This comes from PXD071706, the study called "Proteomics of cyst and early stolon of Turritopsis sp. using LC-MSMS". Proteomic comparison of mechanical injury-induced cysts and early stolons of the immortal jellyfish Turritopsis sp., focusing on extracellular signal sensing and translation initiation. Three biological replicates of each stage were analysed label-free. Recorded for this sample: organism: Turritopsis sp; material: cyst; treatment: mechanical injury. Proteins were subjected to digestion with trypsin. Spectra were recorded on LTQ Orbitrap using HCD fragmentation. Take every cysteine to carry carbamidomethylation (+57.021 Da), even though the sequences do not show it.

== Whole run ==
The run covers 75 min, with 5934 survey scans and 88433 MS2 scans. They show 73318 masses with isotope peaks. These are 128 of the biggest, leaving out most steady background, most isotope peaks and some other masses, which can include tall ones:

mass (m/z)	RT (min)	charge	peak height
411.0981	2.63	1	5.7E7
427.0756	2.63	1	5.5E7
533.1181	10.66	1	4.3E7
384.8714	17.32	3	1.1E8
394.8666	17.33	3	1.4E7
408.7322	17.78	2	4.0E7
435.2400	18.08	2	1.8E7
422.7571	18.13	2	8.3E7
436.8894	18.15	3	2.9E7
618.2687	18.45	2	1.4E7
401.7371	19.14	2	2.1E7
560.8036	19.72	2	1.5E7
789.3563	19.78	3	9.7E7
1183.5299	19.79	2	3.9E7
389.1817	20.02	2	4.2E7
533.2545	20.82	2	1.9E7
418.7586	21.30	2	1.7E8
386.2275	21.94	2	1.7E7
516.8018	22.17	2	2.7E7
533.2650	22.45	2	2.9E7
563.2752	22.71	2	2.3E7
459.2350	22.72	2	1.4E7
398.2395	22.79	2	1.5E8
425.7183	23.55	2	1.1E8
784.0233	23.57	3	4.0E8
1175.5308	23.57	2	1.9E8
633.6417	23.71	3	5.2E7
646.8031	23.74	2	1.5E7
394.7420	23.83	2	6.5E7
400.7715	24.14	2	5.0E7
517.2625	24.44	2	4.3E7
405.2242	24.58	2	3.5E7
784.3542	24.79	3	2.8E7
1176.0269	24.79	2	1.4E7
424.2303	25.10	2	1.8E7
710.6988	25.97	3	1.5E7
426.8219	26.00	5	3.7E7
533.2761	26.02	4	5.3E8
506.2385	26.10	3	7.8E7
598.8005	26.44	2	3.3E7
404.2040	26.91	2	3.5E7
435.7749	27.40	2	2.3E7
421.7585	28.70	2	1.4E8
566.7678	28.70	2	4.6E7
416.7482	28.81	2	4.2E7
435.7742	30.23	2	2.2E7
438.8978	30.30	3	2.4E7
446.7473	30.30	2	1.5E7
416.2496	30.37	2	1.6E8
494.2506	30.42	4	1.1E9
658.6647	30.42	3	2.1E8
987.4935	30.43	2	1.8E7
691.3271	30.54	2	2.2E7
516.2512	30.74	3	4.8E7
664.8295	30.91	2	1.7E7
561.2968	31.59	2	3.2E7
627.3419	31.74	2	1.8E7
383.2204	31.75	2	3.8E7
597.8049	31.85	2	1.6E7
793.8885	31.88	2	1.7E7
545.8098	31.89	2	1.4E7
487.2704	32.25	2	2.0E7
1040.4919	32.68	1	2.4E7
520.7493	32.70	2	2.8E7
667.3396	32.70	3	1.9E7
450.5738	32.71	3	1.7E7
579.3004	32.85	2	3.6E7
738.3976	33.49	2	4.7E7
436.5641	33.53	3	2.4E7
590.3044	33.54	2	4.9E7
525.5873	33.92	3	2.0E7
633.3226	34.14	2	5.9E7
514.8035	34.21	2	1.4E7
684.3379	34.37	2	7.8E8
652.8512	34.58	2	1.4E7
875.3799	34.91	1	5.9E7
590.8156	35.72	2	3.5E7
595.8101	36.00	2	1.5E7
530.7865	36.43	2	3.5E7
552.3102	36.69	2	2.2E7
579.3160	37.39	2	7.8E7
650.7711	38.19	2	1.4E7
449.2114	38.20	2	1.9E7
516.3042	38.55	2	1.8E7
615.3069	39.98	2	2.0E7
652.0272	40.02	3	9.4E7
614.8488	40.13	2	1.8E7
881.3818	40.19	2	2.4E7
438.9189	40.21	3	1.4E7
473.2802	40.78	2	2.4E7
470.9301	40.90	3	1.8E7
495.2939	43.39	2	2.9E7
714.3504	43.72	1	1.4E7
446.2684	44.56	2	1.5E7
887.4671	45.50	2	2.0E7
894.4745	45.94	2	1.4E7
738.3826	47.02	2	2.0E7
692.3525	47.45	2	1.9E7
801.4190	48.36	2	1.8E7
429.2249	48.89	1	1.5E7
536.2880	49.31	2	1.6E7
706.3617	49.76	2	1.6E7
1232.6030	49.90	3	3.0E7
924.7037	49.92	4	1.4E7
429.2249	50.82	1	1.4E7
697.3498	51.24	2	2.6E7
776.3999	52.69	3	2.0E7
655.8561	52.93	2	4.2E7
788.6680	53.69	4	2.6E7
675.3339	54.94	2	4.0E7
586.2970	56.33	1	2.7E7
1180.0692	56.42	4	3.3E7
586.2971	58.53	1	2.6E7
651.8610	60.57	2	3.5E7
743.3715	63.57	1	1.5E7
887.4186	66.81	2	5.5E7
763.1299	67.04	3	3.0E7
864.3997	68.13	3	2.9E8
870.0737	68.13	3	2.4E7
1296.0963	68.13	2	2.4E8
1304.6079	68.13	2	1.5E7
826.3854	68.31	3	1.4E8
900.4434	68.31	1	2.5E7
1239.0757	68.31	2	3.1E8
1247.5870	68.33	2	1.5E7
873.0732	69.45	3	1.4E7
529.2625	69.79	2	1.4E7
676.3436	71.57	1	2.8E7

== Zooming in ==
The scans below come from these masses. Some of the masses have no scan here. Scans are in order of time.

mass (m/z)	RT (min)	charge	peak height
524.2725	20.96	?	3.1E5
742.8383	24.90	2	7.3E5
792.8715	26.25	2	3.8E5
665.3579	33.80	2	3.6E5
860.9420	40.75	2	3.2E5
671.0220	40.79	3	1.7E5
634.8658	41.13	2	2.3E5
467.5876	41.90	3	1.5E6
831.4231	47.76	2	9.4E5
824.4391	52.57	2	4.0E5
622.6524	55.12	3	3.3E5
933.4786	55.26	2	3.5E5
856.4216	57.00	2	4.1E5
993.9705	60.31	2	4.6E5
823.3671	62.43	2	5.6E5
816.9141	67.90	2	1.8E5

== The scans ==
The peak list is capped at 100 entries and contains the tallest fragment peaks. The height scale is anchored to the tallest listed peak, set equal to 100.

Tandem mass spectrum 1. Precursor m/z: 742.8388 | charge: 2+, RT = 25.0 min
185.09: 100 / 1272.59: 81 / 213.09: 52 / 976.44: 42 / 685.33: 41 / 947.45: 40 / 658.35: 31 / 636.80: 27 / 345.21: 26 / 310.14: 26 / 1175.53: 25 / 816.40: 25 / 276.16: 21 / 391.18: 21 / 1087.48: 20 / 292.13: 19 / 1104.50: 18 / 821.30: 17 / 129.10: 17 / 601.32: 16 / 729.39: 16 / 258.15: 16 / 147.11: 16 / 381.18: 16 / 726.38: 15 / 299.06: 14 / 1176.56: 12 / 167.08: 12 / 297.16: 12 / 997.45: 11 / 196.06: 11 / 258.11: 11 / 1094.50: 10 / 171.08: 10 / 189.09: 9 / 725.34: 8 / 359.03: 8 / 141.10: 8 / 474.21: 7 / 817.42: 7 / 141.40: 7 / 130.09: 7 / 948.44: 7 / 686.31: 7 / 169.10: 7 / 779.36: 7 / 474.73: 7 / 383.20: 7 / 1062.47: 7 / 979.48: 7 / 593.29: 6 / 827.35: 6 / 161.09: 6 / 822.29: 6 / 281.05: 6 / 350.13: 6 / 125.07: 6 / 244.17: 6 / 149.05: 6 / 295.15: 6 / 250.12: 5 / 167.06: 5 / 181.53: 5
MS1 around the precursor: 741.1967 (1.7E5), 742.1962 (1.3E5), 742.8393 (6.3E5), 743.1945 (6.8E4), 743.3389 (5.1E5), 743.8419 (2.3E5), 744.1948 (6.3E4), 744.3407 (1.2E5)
Interpretation: DPPAQCSAGPIDEK, 0.99
Peaks accounted for: y1-H2O (129.10), y1-NH3 (130.09), int. PA-CO (141.10), y1 (147.11), int. PA (169.10), a2 (185.09), b2 (213.09), y2-H2O (258.15), y2 (276.16), b3-H2O (292.13), int. PAQ (297.16), b3 (310.14), b4 (381.18), y3 (391.18), y5 (601.32), y12^2+ (636.80), y6 (658.35), y13^2+ (685.33), y7 (729.39), y8 (816.40), b8 (827.35), y9 (976.44), y10-NH3 (1087.48), b11 (1094.50), y10 (1104.50), y11 (1175.53), y12 (1272.59)

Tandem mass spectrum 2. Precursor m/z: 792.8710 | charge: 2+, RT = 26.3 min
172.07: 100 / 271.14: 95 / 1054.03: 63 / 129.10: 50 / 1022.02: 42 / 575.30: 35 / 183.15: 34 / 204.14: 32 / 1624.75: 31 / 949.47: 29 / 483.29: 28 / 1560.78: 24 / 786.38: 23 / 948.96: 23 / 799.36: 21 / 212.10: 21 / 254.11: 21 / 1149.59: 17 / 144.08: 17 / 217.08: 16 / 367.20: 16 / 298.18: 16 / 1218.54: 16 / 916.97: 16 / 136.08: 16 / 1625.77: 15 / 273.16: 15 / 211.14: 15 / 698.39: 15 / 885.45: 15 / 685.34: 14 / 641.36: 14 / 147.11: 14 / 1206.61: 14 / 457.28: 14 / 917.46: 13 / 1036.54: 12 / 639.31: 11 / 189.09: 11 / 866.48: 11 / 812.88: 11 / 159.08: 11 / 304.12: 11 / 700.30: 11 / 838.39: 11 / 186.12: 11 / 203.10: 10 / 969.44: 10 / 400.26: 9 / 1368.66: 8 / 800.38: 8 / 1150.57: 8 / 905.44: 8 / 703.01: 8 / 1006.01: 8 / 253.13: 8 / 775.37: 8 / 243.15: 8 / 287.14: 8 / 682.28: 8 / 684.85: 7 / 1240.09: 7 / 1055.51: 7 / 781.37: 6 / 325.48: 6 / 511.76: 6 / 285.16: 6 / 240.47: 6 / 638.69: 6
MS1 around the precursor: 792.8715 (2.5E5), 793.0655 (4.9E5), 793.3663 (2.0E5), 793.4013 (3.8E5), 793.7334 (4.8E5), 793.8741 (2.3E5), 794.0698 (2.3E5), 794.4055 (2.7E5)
Interpretation: SESATSHVFSANYGK, 0.99
Peaks accounted for: y1-H2O (129.10), immonium Y (136.08), y1 (147.11), y2-H2O (186.12), a2 (189.09), y2 (204.14), b2 (217.08), b3 (304.12), y3 (367.20), y9^2+ (511.76), y6 (639.31), b7-H2O (682.28), b7 (700.30), y7 (786.38), b8 (799.36), y8 (885.45), b12 (1218.54), y13 (1368.66)

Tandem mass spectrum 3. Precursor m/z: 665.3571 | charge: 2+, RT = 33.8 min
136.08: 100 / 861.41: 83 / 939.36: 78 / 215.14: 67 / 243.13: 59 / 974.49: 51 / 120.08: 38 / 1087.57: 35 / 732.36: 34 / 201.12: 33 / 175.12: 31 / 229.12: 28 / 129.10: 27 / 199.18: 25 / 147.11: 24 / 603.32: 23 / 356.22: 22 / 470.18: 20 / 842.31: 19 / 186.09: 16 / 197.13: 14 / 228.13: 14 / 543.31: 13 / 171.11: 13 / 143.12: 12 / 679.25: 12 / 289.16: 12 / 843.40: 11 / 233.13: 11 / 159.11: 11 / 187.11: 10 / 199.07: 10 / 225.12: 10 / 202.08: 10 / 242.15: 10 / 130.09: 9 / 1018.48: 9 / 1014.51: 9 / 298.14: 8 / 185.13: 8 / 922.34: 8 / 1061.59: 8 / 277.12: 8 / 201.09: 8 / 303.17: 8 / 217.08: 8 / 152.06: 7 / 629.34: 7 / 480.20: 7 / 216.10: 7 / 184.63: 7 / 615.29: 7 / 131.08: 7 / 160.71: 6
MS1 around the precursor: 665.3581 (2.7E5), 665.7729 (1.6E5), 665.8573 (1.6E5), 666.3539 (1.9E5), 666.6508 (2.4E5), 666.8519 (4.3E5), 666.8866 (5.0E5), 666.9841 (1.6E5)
Interpretation: EILIEESNVQR, 0.99
Peaks accounted for: y1 (175.12), a2 (215.14), b2-H2O (225.12), b2 (243.13), y2 (303.17), b3 (356.22), y5 (603.32), y6 (732.36), y7-H2O (843.40), y7 (861.41), y8 (974.49), y9 (1087.57)

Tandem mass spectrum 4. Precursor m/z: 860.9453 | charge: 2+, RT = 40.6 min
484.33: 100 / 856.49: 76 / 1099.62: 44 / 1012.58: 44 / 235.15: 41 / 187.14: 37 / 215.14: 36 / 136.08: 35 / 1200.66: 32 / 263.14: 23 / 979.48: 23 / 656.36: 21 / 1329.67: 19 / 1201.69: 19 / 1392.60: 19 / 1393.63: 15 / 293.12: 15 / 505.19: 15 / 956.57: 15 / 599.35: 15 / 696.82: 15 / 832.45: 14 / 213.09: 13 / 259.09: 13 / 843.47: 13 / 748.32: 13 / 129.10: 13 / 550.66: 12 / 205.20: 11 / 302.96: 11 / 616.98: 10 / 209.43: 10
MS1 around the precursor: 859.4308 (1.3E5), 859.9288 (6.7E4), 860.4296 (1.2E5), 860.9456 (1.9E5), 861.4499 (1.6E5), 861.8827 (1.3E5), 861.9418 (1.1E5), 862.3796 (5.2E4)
Interpretation: VYEETSGVTVGDPVLR, 0.99
Peaks accounted for: immonium Y (136.08), int. DP (213.09), a2 (235.15), b2 (263.14), y4 (484.33), y5 (599.35), y6 (656.36), b7-H2O (748.32), y8 (856.49), y10 (1012.58), y11 (1099.62), y12 (1200.66)

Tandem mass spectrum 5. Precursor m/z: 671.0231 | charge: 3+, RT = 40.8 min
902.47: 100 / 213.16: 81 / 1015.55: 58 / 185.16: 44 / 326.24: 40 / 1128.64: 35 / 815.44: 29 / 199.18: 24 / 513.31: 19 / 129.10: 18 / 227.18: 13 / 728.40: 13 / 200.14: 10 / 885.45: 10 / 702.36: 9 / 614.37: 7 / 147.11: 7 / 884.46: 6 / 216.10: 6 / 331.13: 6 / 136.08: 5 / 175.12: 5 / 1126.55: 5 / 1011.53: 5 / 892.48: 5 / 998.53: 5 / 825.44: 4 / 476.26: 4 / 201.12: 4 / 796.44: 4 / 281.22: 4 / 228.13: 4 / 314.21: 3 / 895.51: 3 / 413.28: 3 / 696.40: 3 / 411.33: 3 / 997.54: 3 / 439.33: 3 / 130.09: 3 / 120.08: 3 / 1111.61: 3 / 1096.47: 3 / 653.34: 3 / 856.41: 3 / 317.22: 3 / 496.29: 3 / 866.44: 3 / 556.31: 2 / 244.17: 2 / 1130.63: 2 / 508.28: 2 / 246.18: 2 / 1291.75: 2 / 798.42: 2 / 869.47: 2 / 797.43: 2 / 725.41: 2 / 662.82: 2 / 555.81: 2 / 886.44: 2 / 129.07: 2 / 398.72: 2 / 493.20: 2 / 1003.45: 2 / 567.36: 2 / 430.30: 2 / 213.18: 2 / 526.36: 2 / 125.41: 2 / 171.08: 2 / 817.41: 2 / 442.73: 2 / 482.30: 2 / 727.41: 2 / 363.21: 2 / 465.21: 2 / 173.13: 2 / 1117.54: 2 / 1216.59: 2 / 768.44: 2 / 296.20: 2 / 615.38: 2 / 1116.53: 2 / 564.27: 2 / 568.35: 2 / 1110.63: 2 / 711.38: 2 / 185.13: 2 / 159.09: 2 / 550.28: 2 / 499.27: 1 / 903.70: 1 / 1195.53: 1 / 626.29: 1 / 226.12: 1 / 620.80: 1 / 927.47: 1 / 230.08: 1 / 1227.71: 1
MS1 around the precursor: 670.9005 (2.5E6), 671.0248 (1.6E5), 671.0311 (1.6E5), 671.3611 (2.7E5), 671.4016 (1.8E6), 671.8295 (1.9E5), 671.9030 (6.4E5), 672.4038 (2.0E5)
Interpretation: none found

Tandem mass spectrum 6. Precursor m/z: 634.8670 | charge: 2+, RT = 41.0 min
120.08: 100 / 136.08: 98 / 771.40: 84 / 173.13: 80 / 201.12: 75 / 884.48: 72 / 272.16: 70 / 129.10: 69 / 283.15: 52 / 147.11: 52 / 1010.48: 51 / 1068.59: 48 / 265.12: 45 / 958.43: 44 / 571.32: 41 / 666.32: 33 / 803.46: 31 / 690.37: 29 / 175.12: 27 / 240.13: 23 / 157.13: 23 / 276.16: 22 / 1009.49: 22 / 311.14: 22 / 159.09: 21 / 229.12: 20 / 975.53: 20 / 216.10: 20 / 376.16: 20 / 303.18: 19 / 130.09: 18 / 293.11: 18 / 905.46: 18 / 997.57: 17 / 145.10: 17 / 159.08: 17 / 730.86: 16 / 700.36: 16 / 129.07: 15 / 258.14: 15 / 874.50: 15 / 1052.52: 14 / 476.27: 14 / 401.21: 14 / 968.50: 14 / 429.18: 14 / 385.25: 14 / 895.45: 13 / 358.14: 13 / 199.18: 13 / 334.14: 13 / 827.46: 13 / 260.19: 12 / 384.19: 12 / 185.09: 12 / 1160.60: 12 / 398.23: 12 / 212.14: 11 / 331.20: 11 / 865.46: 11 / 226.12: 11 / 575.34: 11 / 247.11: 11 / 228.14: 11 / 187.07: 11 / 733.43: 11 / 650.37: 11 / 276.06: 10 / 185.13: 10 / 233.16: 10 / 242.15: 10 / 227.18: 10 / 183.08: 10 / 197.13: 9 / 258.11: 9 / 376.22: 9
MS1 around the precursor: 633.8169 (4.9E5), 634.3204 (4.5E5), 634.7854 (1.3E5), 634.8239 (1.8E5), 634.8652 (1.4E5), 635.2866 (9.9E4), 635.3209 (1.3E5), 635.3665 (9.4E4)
Interpretation: TVAIIAEGIPER, 0.99
Peaks accounted for: a2 (173.13), y1 (175.12), b2 (201.12), int. AEG (258.11), b3 (272.16), y3-NH3 (384.19), b4 (385.25), y3 (401.21), y5 (571.32), y11-H2O^2+ (575.34), y6 (700.36), y7 (771.40), y8 (884.48), y9 (997.57), y10 (1068.59)

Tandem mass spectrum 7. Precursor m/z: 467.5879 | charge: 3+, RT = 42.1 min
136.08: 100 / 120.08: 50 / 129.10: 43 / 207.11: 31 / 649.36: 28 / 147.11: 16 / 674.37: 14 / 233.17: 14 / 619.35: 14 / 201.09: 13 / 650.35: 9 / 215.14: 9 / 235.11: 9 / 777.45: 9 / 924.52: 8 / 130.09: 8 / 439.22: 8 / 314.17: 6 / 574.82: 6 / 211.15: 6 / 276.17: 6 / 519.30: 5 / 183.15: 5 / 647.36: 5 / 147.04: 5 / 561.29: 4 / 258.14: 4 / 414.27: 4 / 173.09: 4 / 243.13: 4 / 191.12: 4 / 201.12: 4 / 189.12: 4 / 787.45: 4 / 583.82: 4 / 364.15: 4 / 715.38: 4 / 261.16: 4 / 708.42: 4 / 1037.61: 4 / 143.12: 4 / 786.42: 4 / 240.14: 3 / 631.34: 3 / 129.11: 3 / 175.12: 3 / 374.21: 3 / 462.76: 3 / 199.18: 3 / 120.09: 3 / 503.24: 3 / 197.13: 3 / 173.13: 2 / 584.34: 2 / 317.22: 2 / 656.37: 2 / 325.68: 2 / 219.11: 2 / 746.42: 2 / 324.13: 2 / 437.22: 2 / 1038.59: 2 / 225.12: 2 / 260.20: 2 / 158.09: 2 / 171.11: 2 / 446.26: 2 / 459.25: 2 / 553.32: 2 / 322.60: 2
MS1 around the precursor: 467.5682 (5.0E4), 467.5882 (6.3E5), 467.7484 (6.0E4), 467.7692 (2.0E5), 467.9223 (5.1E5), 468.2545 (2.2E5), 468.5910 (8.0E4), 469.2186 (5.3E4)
Interpretation: unassigned

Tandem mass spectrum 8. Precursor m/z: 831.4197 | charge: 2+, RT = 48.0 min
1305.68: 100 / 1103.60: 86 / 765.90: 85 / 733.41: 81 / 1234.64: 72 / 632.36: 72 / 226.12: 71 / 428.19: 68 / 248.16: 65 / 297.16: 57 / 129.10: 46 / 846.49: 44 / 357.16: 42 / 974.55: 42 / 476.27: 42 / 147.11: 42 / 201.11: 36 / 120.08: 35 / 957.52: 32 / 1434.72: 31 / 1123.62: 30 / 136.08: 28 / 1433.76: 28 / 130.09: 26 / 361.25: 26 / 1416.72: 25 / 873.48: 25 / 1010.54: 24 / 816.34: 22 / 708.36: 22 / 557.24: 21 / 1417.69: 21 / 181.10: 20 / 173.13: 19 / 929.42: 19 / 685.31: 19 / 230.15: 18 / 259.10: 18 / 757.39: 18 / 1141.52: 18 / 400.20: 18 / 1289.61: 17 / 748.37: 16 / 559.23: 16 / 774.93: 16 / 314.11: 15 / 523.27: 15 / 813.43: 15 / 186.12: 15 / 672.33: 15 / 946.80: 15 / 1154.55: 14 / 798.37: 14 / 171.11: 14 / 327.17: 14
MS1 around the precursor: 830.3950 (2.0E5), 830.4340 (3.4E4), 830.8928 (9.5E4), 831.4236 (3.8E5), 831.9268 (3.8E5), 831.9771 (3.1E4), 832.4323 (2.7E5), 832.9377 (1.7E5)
Interpretation: MPQAMEQLTGVDITK, 0.99
Peaks accounted for: y1-H2O (129.10), y1-NH3 (130.09), y1 (147.11), a2 (201.11), int. PQ (226.12), y2-H2O (230.15), y2 (248.16), int. PQA (297.16), b3 (357.16), y3 (361.25), a4 (400.20), b4 (428.19), y4 (476.27), int. PQAME (557.24), b5 (559.23), y6 (632.36), y13-H2O^2+ (708.36), y7 (733.41), y14-NH3^2+ (757.39), y14^2+ (765.90), b7 (816.34), y8 (846.49), b8 (929.42), y9-NH3 (957.52), y9 (974.55), y10 (1103.60), y11 (1234.64), y12 (1305.68), y13-NH3 (1416.72)

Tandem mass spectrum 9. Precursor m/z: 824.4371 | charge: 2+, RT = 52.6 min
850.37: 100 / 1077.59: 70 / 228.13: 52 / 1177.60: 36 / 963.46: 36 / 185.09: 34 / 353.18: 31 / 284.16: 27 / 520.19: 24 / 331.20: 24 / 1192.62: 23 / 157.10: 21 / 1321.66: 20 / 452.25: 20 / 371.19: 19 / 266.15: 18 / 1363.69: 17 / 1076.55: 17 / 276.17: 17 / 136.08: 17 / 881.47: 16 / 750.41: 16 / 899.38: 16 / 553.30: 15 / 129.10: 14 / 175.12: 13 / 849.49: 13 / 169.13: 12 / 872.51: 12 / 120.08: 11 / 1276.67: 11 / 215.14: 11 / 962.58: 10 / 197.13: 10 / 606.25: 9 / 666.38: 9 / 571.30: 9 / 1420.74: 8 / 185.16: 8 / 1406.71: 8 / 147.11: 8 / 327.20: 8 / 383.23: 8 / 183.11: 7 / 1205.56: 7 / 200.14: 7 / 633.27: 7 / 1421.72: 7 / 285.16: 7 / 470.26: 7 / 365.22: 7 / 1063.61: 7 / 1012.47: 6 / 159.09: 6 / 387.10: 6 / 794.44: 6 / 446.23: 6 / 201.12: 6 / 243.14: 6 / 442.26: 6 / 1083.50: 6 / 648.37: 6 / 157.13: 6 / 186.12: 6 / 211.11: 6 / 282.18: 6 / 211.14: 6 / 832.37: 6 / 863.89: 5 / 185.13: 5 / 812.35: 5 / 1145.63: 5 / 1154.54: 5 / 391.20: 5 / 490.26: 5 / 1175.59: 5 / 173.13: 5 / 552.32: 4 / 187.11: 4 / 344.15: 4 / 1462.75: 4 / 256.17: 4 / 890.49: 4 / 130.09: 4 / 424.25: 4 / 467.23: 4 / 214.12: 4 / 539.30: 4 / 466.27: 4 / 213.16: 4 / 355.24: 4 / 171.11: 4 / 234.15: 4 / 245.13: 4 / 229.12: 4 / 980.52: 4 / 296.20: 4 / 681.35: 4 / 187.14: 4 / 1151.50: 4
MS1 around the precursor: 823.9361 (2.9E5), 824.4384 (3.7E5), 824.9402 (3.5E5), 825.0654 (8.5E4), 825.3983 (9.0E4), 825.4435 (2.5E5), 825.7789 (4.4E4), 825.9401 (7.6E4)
Interpretation: LNVEDPVSLEYITR, 0.99
Peaks accounted for: immonium Y (136.08), y1 (175.12), a2 (200.14), b2-NH3 (211.11), b2 (228.13), int. PVS-H2O (266.15), y2 (276.17), int. PVS (284.16), b3 (327.20), int. VED (344.15), y9^2+ (539.30), y4 (552.32), y5 (681.35), y6 (794.44), y7 (881.47), y9 (1077.59), y10-NH3 (1175.59), y10 (1192.62), y11 (1321.66), y12 (1420.74)

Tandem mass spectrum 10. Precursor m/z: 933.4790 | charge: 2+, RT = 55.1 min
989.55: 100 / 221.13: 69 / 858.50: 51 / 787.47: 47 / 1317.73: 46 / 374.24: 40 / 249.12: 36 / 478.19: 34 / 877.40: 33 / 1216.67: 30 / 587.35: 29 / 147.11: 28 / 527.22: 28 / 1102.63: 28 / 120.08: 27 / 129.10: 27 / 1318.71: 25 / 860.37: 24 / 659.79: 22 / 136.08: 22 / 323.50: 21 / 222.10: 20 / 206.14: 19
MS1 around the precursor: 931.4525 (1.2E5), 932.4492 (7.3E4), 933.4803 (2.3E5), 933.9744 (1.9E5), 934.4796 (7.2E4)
Interpretation: TFNDATNIMASLNVVQK, 0.99
Peaks accounted for: immonium F (120.08), y1-H2O (129.10), y1 (147.11), a2 (221.13), b2 (249.12), y3 (374.24), b4 (478.19), y5 (587.35), y7 (787.47), y8 (858.50), b8-NH3 (860.37), b8 (877.40), y9 (989.55), y10 (1102.63), y11 (1216.67), y12 (1317.73)

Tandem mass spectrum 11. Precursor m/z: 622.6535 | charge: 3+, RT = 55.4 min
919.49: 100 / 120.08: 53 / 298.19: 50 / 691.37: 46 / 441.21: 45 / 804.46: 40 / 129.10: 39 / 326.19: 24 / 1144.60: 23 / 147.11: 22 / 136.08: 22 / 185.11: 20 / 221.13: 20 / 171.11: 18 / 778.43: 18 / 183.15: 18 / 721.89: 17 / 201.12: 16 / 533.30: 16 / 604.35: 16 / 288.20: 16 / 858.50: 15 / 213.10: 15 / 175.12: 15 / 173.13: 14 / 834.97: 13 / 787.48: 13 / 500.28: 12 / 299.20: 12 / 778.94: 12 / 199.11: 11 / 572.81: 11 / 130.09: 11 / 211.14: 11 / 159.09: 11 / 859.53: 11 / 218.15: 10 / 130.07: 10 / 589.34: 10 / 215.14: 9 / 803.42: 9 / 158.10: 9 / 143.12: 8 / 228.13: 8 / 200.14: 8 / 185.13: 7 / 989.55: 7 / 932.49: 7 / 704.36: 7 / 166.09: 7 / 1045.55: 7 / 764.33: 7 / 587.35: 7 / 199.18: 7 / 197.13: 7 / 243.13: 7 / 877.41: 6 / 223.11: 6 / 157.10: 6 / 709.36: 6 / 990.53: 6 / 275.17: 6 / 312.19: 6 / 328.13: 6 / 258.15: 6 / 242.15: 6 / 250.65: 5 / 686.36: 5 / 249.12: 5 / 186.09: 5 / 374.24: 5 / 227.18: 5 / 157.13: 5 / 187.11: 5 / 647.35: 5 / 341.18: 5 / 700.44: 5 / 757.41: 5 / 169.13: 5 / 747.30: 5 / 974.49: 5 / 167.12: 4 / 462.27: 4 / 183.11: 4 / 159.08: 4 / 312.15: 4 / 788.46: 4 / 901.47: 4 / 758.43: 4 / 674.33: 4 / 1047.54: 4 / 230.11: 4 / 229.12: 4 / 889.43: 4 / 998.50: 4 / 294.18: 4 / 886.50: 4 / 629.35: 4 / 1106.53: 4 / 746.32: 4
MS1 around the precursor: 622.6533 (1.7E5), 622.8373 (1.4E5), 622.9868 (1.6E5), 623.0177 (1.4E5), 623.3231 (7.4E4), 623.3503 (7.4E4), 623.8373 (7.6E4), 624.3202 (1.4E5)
Same neutral mass as scan 10, at another charge and at about the same time. Recurring here: scan 10's b2, b8, y1, y3, y5, y7, y8 and y9.
Interpretation: TFNDATNIMASLNVVQK, 0.99
Peaks accounted for: immonium F (120.08), y1-H2O (129.10), y1-NH3 (130.09), y1 (147.11), a2 (221.13), b2 (249.12), y2-NH3 (258.15), y2 (275.17), y5^2+ (294.18), y3 (374.24), y5 (587.35), y13-NH3^2+ (686.36), y6 (700.44), b7-H2O (746.32), b7-NH3 (747.30), b7 (764.33), y7 (787.48), y8 (858.50), b8 (877.41), y9 (989.55)

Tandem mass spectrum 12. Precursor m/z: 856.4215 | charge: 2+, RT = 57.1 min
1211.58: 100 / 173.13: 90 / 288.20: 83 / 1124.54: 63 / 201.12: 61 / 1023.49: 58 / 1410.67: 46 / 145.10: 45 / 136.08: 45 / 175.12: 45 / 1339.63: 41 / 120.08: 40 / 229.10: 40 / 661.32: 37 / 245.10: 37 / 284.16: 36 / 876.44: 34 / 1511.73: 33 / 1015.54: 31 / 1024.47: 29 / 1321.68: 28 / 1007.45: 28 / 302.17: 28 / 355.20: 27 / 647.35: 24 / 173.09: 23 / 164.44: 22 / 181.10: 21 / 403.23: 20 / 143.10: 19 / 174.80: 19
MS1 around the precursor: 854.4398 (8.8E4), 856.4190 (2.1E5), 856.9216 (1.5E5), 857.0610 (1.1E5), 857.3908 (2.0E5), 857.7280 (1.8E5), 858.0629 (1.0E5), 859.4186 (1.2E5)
Interpretation: SITAQSTFNDLMDLR, 0.99
Peaks accounted for: immonium F (120.08), int. TA-CO (145.10), int. TA (173.09), a2 (173.13), y1 (175.12), b2 (201.12), b3-H2O (284.16), y2 (288.20), b3 (302.17), b4-H2O (355.20), y3 (403.23), y5 (647.35), y11-H2O^2+ (661.32), y7 (876.44), y8 (1023.49), y9 (1124.54), y10 (1211.58), y11 (1339.63), y12 (1410.67), y13 (1511.73)

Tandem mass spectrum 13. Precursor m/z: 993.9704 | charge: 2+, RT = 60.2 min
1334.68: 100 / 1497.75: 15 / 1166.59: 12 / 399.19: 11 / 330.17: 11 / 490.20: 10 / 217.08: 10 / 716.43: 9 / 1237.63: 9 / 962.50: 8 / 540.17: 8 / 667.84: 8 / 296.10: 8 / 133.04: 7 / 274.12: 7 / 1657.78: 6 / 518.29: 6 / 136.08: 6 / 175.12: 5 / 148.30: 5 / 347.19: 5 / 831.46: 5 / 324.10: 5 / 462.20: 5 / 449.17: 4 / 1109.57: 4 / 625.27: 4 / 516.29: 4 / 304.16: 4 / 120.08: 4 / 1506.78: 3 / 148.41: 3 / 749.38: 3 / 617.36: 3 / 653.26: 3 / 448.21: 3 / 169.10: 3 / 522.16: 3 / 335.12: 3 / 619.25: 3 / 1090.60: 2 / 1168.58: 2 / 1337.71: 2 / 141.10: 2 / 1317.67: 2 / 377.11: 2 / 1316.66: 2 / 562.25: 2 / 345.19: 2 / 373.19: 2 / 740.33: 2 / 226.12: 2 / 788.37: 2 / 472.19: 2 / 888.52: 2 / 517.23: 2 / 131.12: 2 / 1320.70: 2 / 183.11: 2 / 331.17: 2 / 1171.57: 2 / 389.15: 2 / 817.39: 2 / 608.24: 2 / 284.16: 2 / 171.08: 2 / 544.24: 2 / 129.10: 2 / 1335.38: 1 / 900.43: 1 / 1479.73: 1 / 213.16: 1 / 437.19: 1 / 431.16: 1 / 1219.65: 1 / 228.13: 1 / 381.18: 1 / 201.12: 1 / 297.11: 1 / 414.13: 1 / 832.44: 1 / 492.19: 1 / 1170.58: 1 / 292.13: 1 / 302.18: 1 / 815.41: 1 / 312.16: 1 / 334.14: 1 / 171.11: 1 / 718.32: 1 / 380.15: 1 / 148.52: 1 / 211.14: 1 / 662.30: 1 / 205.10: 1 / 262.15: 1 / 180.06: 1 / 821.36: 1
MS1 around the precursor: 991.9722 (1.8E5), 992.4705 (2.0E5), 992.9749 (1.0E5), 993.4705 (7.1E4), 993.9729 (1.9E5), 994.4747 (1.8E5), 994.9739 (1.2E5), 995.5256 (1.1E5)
Interpretation: TDICYPAGFMDVVSIE(me)R, 0.60; alternatively something else, 0.40
Peaks accounted for: immonium F (120.08), immonium C(cam) (133.04), immonium Y (136.08), int. PA-CO (141.10), int. PA (169.10), y1 (175.12), int. SI-H2O (183.11), int. SI (201.12), int. GF (205.10), b2 (217.08), int. PAG (226.12), int. IC (274.12), a3 (302.18), b3-H2O (312.16), int. CY (324.10), b3 (330.17), int. PAGF (373.19), int. DIC (389.15), int. ICY (437.19), a4 (462.20), b4-H2O (472.19), b4 (490.20), int. CYPA (492.19), y4 (518.29), y5 (617.36), a5 (625.27), b5 (653.26), y12^2+ (667.84), y6 (716.43), y13^2+ (749.38), b7 (821.36), y7 (831.46), y8 (962.50), y9 (1109.57), y10 (1166.59), y11 (1237.63), y12-H2O (1316.66), y12-NH3 (1317.67), y12 (1334.68), y13-H2O (1479.73), y13 (1497.75), y14 (1657.78)

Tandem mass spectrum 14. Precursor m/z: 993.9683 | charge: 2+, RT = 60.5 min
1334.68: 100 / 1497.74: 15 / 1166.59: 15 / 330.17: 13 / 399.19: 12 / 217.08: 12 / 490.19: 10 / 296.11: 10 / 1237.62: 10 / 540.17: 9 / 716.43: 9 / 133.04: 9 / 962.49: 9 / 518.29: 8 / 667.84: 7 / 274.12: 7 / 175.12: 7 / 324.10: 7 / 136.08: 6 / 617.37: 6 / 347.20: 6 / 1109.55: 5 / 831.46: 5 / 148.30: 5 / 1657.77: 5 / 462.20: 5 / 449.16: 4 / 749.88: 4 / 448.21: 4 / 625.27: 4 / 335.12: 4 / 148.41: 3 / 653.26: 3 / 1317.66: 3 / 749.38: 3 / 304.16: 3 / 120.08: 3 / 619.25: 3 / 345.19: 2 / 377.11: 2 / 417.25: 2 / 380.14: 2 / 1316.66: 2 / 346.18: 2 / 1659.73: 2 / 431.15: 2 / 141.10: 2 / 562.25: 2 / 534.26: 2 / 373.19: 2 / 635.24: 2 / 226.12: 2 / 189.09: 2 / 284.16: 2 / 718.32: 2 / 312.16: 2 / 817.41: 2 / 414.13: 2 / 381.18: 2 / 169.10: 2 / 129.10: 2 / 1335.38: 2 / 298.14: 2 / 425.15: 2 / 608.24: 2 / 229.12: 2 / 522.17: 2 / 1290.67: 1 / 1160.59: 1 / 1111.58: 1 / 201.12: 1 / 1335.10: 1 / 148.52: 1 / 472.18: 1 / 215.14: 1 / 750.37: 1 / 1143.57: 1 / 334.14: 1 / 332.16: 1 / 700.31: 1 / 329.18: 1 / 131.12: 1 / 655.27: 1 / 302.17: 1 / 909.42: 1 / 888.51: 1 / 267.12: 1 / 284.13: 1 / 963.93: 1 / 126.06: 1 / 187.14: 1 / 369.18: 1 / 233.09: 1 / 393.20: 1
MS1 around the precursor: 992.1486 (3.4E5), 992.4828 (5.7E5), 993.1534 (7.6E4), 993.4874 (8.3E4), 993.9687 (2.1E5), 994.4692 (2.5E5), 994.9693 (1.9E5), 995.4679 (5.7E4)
Interpretation: not identified

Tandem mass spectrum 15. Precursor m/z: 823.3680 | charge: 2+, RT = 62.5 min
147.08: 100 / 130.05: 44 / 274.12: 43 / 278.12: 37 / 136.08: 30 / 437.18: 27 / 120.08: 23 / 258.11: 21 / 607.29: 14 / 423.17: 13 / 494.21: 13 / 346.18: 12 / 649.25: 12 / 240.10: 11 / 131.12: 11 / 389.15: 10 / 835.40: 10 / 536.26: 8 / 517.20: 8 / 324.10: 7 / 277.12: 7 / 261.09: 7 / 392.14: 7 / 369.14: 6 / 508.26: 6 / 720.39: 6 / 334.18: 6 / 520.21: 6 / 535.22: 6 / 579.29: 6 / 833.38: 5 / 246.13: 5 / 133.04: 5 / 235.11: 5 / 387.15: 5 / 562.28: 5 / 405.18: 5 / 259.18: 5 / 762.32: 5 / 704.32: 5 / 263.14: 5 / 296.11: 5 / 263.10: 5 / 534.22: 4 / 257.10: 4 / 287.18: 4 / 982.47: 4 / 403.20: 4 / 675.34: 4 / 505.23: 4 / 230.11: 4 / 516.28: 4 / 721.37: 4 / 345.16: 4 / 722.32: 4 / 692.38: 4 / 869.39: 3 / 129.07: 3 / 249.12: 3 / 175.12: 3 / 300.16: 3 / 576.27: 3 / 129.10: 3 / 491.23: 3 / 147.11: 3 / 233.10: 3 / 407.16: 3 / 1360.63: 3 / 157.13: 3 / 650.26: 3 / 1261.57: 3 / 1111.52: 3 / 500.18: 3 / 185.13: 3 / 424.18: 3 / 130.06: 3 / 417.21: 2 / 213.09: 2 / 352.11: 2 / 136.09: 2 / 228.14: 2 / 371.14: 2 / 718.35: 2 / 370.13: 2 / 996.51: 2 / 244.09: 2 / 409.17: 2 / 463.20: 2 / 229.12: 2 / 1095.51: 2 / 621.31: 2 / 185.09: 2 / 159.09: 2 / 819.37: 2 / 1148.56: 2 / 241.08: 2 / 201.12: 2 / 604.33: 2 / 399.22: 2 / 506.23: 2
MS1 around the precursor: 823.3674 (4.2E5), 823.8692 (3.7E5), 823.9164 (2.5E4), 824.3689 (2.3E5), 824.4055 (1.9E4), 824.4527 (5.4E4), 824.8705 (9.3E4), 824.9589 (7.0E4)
Interpretation: LCYVALDFEQEMQ, 0.99
Peaks accounted for: immonium F (120.08), y1-H2O (129.07), y1-NH3 (130.05), immonium C(cam) (133.04), immonium Y (136.08), y1 (147.08), int. AL-CO (157.13), int. AL (185.13), int. LD-CO (201.12), int. LD (229.12), int. EQ-CO (230.11), int. DF-CO (235.11), int. EQ-H2O (240.10), a2 (246.13), int. FE-CO (249.12), int. EQ (258.11), y2-NH3 (261.09), int. DF (263.10), int. YV (263.14), b2 (274.12), int. FE (277.12), y2 (278.12), int. CY-CO (296.11), int. ALD (300.16), int. CY (324.10), int. YVA (334.18), int. EQE-H2O (369.14), int. EQE (387.15), y3-H2O (389.15), int. DFE (392.14), int. VALD (399.22), int. FEQ (405.18), y3 (407.16), int. CYV (423.17), b3 (437.18), int. CYVA (494.21), int. LDFE (505.23), a4 (508.26), y4-H2O (517.20), int. DFEQ (520.21), int. FEQE (534.22), y4 (535.22), b4 (536.26), a5 (579.29), b5 (607.29), a6 (692.38), b6 (720.39), b7 (835.40), b8 (982.47), b9 (1111.52)

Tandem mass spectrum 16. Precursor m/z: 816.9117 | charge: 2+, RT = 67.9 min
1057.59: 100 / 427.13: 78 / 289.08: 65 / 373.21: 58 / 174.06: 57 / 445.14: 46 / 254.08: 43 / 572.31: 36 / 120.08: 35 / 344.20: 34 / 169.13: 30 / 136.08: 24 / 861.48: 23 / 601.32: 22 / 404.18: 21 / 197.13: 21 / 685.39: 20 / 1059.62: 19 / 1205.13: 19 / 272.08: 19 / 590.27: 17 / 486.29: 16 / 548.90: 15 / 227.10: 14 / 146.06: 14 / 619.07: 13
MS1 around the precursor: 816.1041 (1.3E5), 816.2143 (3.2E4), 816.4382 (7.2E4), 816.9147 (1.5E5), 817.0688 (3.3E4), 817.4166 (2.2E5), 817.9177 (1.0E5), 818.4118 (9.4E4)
Interpretation: (ac)-MDSSLPVFIDLPEK, 0.99
Peaks accounted for: immonium F (120.08), a1 (146.06), int. PV-CO (169.13), b1 (174.06), int. PV (197.13), int. PE (227.10), b2 (289.08), int. PVF (344.20), y3 (373.21), b4-H2O (445.14), y4 (486.29), int. PVFID (572.31), y5 (601.32), int. PVFIDL (685.39), y7 (861.48), y9 (1057.59)

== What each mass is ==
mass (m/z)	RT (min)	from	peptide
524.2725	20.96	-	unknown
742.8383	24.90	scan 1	DPPAQCSAGPIDEK
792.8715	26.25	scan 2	SESATSHVFSANYGK
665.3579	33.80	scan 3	EILIEESNVQR
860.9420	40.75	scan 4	VYEETSGVTVGDPVLR
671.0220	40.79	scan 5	unknown
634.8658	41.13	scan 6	TVAIIAEGIPER
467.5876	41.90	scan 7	unknown
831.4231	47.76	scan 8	MPQAMEQLTGVDITK
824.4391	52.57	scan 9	LNVEDPVSLEYITR
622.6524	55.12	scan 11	TFNDATNIMASLNVVQK
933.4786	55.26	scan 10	TFNDATNIMASLNVVQK
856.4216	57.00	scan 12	SITAQSTFNDLMDLR
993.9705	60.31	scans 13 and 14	TDICYPAGFMDVVSIE(me)R (uncertain)
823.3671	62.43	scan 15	LCYVALDFEQEMQ
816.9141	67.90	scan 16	(ac)-MDSSLPVFIDLPEK